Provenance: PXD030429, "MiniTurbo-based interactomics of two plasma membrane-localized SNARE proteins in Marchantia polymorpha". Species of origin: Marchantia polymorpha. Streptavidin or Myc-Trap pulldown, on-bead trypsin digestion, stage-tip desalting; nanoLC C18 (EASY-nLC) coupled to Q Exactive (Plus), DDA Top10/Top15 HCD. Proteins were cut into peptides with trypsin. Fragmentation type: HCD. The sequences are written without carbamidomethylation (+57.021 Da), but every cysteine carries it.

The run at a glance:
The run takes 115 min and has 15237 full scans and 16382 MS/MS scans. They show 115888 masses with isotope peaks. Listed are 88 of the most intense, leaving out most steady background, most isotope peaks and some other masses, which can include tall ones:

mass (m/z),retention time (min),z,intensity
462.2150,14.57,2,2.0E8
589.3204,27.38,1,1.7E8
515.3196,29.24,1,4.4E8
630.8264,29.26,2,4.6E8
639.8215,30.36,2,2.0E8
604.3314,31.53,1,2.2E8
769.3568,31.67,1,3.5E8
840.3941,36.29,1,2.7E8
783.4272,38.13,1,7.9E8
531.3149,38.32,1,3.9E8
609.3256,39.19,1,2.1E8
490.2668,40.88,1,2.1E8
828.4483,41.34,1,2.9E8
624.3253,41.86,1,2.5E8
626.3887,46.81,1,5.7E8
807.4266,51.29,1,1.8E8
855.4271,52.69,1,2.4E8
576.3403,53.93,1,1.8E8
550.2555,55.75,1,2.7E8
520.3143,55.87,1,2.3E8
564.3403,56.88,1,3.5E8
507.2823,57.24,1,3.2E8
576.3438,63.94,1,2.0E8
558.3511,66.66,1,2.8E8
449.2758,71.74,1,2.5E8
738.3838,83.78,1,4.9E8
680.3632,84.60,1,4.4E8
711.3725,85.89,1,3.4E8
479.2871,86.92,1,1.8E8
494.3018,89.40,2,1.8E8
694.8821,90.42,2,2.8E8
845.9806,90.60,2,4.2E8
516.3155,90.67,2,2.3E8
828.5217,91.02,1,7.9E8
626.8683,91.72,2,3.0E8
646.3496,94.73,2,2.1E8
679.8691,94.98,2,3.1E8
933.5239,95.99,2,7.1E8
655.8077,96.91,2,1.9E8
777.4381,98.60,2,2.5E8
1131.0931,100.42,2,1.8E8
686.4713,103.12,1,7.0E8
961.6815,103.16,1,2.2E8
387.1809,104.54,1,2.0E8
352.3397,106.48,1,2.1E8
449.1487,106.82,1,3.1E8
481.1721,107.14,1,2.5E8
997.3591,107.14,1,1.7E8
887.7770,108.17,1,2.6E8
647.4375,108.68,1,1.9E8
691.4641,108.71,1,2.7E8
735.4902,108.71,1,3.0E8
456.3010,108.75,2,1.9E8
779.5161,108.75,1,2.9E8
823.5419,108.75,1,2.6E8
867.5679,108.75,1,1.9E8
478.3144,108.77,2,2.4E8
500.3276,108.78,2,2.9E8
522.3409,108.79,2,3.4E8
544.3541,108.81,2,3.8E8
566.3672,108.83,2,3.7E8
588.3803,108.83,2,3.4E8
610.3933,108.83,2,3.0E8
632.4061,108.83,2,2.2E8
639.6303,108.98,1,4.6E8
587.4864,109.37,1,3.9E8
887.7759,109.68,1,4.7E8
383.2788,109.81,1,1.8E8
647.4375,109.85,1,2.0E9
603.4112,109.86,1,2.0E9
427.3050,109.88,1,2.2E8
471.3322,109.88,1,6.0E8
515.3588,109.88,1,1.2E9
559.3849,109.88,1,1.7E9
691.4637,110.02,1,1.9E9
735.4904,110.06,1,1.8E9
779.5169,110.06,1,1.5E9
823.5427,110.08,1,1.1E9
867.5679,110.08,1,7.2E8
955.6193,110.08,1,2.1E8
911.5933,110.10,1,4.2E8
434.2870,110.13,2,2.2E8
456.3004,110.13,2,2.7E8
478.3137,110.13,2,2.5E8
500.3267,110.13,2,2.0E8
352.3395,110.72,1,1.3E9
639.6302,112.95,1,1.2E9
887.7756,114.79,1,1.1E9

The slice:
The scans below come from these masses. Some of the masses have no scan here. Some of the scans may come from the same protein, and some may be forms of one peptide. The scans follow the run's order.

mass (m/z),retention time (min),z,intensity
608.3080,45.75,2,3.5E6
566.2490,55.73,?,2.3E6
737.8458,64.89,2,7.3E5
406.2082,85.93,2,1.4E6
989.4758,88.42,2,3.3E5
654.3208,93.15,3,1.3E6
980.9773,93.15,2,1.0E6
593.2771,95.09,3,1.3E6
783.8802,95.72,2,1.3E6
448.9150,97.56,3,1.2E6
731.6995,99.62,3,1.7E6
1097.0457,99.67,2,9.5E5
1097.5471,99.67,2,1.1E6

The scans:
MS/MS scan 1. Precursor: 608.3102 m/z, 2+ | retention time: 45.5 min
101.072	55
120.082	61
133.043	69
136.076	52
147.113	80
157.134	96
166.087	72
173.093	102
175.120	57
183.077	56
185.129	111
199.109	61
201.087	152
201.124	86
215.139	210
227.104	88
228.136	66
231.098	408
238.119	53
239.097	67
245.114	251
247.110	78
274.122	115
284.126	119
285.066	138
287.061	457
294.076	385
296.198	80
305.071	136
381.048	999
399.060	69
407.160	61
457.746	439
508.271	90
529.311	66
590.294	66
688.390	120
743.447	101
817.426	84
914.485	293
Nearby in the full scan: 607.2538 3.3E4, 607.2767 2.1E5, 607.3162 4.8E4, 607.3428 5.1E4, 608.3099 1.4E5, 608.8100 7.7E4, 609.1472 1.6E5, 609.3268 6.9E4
Possible sequences:
#1 EATPEGEELIK - 99%
From: Kinesin motor domain-containing protein (AXG93_4413s1040, A0A176W369)
Ions assigned: 147.11 = y1+; 173.09 = a2+; 183.08 = b2-H2O+; 201.09 = b2+; 284.13 = b3-H2O+; 457.75 = y8++; 508.27 = y9++; 688.39 = y6+; 817.43 = y7+; 914.49 = y8+

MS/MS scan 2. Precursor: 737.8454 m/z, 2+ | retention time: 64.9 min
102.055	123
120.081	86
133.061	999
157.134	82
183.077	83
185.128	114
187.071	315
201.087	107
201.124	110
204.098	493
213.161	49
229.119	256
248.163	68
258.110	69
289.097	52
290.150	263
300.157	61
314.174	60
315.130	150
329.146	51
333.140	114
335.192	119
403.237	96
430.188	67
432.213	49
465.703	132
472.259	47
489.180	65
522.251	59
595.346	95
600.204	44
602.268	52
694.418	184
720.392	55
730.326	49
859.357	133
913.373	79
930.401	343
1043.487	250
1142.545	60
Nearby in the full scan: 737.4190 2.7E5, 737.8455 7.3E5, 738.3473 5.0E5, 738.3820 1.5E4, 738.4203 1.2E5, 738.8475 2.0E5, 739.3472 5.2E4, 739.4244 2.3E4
Possible sequences:
#1 ALEQCQEALVEAN - 99%
From: Kinesin motor domain-containing protein (AXG93_4413s1040, A0A176W369)
Ions assigned: 102.06 = imm(E); 133.06 = y1+; 157.13 = a2+; 183.08 = int(EA-H2O); 185.13 = b2+; 187.07 = y2-NH3+; 201.09 = int(EA); 201.12 = int(VE-CO); 204.10 = y2+; 213.16 = int(LV); 229.12 = int(VE); 258.11 = int(EQ); 289.10 = int(QC); 300.16 = int(VEA); 314.17 = b3+; 315.13 = y3-H2O+; 329.15 = int(QEA); 333.14 = y3+; 432.21 = y4+; 489.18 = int(CQEA); 602.27 = b5+; 730.33 = b6+; 859.36 = b7+; 913.37 = b8-NH3+; 930.40 = b8+; 1043.49 = b9+; 1142.55 = b10+

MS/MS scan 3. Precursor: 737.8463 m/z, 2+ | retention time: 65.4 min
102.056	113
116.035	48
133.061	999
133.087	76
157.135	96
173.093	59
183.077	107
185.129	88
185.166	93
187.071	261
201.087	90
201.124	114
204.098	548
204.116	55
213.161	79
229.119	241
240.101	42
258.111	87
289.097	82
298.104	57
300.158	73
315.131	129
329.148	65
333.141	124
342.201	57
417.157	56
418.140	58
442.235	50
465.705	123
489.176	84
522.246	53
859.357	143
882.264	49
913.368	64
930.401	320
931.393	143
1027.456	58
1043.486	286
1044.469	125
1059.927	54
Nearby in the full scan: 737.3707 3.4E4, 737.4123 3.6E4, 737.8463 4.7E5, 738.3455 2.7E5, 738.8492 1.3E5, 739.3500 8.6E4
Same precursor as scan 2. The peaks in common include that scan's b2+, b7+, b8+, b9+, y1+, y2+ and y3+.
Possible sequences:
#1 ALEQCQEALVEAN - 99%
From: Kinesin motor domain-containing protein (AXG93_4413s1040, A0A176W369)
Ions assigned: 102.06 = imm(E); 116.04 = y1-NH3+; 133.06 = y1+; 157.14 = a2+; 173.09 = int(EA-CO); 183.08 = int(EA-H2O); 185.13 = b2+; 185.17 = int(LV-CO); 187.07 = y2-NH3+; 201.09 = int(EA); 201.12 = int(VE-CO); 204.10 = y2+; 213.16 = int(LV); 229.12 = int(VE); 240.10 = int(EQ-H2O); 258.11 = int(EQ); 289.10 = int(QC); 300.16 = int(VEA); 315.13 = y3-H2O+; 329.15 = int(QEA); 333.14 = y3+; 342.20 = int(LVE); 417.16 = int(QCQ); 418.14 = int(EQC); 442.24 = b4+; 489.18 = int(CQEA); 859.36 = b7+; 913.37 = b8-NH3+; 930.40 = b8+; 1043.49 = b9+

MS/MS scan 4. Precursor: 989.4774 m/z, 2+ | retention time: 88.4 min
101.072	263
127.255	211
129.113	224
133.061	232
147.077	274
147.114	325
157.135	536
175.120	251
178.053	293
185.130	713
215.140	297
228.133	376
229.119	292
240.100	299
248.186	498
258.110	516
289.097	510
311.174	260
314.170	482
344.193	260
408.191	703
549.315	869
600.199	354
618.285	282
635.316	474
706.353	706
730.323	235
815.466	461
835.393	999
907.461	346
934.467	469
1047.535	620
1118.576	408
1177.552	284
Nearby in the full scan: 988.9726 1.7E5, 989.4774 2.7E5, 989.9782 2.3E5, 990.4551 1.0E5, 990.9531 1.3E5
Possible sequences:
#1 ALEQCQEALVEANINM(ox)K with an M+1 precursor - 99%
From: Kinesin motor domain-containing protein (AXG93_4413s1040, A0A176W369)
Ions assigned: 101.07 = imm(Q); 147.11 = y1+; 157.14 = a2+; 185.13 = b2+; 228.13 = int(NI); 229.12 = int(VE); 258.11 = int(EQ); 289.10 = int(QC); 314.17 = b3+; 344.19 = y3-CH4SO+; 408.19 = y3+; 618.29 = y5-NH3+; 635.32 = y5+; 706.35 = y6+; 730.32 = b6+; 835.39 = y7+; 934.47 = y8+; 1047.54 = y9+; 1118.58 = y10+

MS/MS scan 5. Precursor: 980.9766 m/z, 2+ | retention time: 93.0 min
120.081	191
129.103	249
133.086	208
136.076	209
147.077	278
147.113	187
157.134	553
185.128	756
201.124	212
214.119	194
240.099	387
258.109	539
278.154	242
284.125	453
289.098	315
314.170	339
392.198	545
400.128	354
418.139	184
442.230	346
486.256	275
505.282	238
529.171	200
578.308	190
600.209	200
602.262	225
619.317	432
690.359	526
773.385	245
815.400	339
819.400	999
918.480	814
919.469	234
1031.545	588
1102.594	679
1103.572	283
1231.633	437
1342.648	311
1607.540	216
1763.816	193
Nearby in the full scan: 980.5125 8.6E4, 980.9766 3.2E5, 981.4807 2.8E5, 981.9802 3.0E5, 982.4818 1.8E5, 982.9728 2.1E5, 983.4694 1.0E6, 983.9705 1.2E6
Compared with scan 3, this peptide measures about 486.26 Da heavier. Shared peaks include scan 3's b2+ and b4+. Shifted by that mass: that scan's y1+ to 619.32 (y5+ here), y2+ to 690.36 (y6+ here), y3+ to 819.40 (y7+ here).
Possible sequences:
#1 ALEQCQEALVEANINMK - 99%
From: Kinesin motor domain-containing protein (AXG93_4413s1040, A0A176W369)
Ions assigned: 129.10 = y1-H2O+; 147.11 = y1+; 157.13 = a2+; 185.13 = b2+; 240.10 = int(EQ-H2O); 258.11 = int(EQ); 278.15 = y2+; 289.10 = int(QC); 314.17 = b3+; 392.20 = y3+; 400.13 = int(EQC-H2O); 418.14 = int(EQC); 442.23 = b4+; 505.28 = y4+; 602.26 = b5+; 619.32 = y5+; 690.36 = y6+; 815.40 = y14-H2O++; 819.40 = y7+; 918.48 = y8+; 1031.55 = y9+; 1102.59 = y10+; 1231.63 = y11+; 1342.65 = b12+

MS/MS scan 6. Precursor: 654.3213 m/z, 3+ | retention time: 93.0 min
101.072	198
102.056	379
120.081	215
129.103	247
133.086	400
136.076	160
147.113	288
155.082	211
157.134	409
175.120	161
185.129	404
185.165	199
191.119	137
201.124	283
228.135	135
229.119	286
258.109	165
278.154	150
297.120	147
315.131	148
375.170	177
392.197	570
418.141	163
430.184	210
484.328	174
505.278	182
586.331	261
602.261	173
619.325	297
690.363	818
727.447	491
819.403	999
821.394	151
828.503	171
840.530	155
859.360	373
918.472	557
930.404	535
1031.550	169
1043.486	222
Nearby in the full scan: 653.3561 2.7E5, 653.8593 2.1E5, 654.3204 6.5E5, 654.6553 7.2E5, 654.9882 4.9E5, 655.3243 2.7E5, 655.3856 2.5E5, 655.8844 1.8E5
Same neutral mass as scan 5, at another charge and at about the same time. Shared peaks include scan 5's y2+, y3+, y4+, y5+, y6+, y7+, y8+ and y9+.
Possible sequences:
#1 ALEQCQEALVEANINMK - 99%
From: Kinesin motor domain-containing protein (AXG93_4413s1040, A0A176W369)
Ions assigned: 101.07 = imm(Q); 102.06 = imm(E); 129.10 = y1-H2O+; 147.11 = y1+; 157.13 = a2+; 185.13 = b2+; 201.12 = int(VE-CO); 228.14 = int(NI); 229.12 = int(VE); 258.11 = int(EQ); 278.15 = y2+; 297.12 = int(EAN-H2O); 315.13 = int(EAN); 375.17 = y3-NH3+; 392.20 = y3+; 418.14 = int(EQC); 505.28 = y4+; 602.26 = b5+; 619.33 = y5+; 690.36 = y6+; 819.40 = y7+; 859.36 = b7+; 918.47 = y8+; 930.40 = b8+; 1031.55 = y9+; 1043.49 = b9+

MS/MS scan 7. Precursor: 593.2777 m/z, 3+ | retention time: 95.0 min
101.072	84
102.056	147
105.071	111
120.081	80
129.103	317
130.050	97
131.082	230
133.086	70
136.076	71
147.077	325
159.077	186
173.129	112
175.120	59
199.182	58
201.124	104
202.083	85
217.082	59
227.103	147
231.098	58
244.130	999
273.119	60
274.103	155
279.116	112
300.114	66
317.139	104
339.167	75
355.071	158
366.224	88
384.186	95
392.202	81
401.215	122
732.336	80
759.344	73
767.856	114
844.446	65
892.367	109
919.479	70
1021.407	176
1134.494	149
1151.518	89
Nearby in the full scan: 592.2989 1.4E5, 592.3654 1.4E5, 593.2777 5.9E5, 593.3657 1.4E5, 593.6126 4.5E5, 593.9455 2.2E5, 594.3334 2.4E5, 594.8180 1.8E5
Possible sequences:
#1 CRPFSEDELKSNAPQ - 99%
From: Kinesin motor domain-containing protein (AXG93_4413s1040, A0A176W369)
Ions assigned: 101.07 = imm(Q); 102.06 = imm(E); 120.08 = imm(F); 130.05 = y1-NH3+; 147.08 = y1+; 202.08 = int(SN); 217.08 = int(SE); 227.10 = y2-NH3+; 244.13 = y2+; 273.12 = int(SNA); 300.11 = b2-NH3+; 317.14 = b2+; 401.22 = int(KSNA); 732.34 = b12++; 759.34 = b13-NH3++; 767.86 = b13++; 892.37 = b7+; 1021.41 = b8+; 1134.49 = b9+

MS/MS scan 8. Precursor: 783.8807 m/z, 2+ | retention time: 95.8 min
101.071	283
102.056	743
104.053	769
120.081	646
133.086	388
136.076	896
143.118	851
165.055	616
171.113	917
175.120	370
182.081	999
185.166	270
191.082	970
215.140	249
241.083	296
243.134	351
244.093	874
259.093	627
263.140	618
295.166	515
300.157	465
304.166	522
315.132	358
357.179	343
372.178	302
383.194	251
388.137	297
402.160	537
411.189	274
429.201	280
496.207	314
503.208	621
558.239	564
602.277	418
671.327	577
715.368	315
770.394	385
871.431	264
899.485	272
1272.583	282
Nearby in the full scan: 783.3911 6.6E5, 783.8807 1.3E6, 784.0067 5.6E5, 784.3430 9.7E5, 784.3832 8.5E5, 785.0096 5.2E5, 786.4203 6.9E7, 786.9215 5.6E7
Possible sequences:
#1 GLEEEIVTSANEIY - 99%
From: Kinesin motor domain-containing protein (AXG93_4413s1040, A0A176W369)
Ions assigned: 102.06 = imm(E); 136.08 = imm(Y); 143.12 = a2+; 171.11 = b2+; 182.08 = y1+; 295.17 = y2+; 300.16 = b3+; 315.13 = int(ANE); 357.18 = int(NEI); 372.18 = int(LEE); 388.14 = int(EEE); 402.16 = int(SANE); 411.19 = b4-H2O+; 429.20 = b4+; 558.24 = b5+; 671.33 = b6+; 770.39 = b7+; 871.43 = b8+; 1272.58 = b12+

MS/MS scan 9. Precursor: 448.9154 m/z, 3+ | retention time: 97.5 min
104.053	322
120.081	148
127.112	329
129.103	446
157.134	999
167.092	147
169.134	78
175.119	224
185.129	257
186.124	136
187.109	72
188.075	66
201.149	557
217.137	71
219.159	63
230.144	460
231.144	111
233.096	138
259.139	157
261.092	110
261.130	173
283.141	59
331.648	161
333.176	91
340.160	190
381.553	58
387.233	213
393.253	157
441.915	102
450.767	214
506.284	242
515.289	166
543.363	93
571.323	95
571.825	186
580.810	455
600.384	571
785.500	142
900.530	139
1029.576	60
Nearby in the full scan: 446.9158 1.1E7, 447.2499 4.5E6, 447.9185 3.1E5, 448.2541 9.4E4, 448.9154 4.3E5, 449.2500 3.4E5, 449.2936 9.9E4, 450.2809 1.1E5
Possible sequences:
#1 ALMEDGKGGVLVR - 99%
From: Kinesin motor domain-containing protein (AXG93_4413s1040, A0A176W369)
Ions assigned: 104.05 = imm(M); 157.13 = a2+; 175.12 = y1+; 185.13 = b2+; 186.12 = int(GK); 233.10 = int(ME-CO); 261.09 = int(ME); 393.25 = y8++; 450.77 = y9++; 506.28 = y10-H2O++; 515.29 = y10++; 543.36 = y5+; 580.81 = y11++; 600.38 = y6+; 785.50 = y8+; 900.53 = y9+; 1029.58 = y10+

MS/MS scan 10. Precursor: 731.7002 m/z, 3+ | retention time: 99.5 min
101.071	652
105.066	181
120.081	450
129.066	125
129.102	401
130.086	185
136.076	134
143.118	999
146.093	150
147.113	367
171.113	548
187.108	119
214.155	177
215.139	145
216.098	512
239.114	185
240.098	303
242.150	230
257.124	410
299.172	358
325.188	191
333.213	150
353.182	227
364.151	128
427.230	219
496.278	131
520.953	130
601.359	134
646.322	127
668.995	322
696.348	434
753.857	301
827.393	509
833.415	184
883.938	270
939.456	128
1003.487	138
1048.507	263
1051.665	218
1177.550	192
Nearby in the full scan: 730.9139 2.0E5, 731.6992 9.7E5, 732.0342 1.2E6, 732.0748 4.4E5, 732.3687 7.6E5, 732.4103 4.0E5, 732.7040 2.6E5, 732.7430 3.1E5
Possible sequences:
#1 AVQQIFDTLESQHAEYSVK - 99%
From: Kinesin motor domain-containing protein (AXG93_4413s1040, A0A176W369)
Ions assigned: 101.07 = imm(Q); 120.08 = imm(F); 129.10 = y1-H2O+; 130.09 = y1-NH3+; 136.08 = imm(Y); 143.12 = a2+; 147.11 = y1+; 171.11 = b2+; 187.11 = int(SV); 214.16 = int(QI-CO); 215.14 = int(TL); 216.10 = int(SQ); 242.15 = int(QI); 257.12 = int(QQ); 299.17 = b3+; 333.21 = y3+; 364.15 = int(FDT); 427.23 = b4+; 496.28 = y4+; 753.86 = y13++; 827.39 = y14++; 833.42 = y7+; 883.94 = y15++; 939.46 = y16-NH3++; 1003.49 = y17-NH3++; 1048.51 = y9+; 1177.55 = y10+

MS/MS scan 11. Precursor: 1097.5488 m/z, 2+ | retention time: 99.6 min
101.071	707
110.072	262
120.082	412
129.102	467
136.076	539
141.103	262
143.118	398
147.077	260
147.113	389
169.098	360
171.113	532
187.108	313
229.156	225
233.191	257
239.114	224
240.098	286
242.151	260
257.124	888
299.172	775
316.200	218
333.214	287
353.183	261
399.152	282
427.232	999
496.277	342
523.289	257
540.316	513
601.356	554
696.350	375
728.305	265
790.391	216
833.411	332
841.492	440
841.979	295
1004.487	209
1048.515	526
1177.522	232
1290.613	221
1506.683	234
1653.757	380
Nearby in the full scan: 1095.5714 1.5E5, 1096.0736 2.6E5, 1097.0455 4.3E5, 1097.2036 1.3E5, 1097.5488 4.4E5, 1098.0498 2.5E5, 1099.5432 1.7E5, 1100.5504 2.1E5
Possible sequences:
#1 AVQQIFDTLESQHAEYSVK with an M+1 precursor - 99%
From: Kinesin motor domain-containing protein (AXG93_4413s1040, A0A176W369)
Ions assigned: 101.07 = imm(Q); 110.07 = imm(H); 120.08 = imm(F); 129.10 = y1-H2O+; 136.08 = imm(Y); 143.12 = a2+; 147.11 = y1+; 169.10 = int(SV-H2O); 171.11 = b2+; 187.11 = int(SV); 229.16 = y2-NH3+; 242.15 = int(QI); 257.12 = int(QQ); 299.17 = b3+; 333.21 = y3+; 427.23 = b4+; 496.28 = y4+; 523.29 = b5-NH3+; 540.32 = b5+; 696.35 = y6+; 833.41 = y7+; 1048.52 = y9+; 1290.61 = y11+; 1506.68 = y13+; 1653.76 = y14+

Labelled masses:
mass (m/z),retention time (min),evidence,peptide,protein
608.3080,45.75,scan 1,EATPEGEELIK,Kinesin motor domain-containing protein (A0A176W369)
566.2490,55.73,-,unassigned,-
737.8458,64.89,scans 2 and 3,ALEQCQEALVEAN,Kinesin motor domain-containing protein (A0A176W369)
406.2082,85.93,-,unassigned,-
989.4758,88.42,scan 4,ALEQCQEALVEANINM(ox)K with an M+1 precursor,Kinesin motor domain-containing protein (A0A176W369)
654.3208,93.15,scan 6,ALEQCQEALVEANINMK,Kinesin motor domain-containing protein (A0A176W369)
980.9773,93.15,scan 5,ALEQCQEALVEANINMK,Kinesin motor domain-containing protein (A0A176W369)
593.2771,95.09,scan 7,CRPFSEDELKSNAPQ,Kinesin motor domain-containing protein (A0A176W369)
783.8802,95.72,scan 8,GLEEEIVTSANEIY,Kinesin motor domain-containing protein (A0A176W369)
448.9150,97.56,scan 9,ALMEDGKGGVLVR,Kinesin motor domain-containing protein (A0A176W369)
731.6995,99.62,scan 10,AVQQIFDTLESQHAEYSVK,Kinesin motor domain-containing protein (A0A176W369)
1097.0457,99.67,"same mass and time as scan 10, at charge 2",AVQQIFDTLESQHAEYSVK,Kinesin motor domain-containing protein (A0A176W369)
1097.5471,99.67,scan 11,AVQQIFDTLESQHAEYSVK with an M+1 precursor,Kinesin motor domain-containing protein (A0A176W369)

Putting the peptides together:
- Scans 1, 2, 3, 4, 5, 6, 7, 8, 9, 10 and 11: 7 peptides of Kinesin motor domain-containing protein (AXG93_4413s1040, A0A176W369). These scans cover residues 21-35, 132-150, 183-209, 245-255 and 458-474 of its 1016 residues.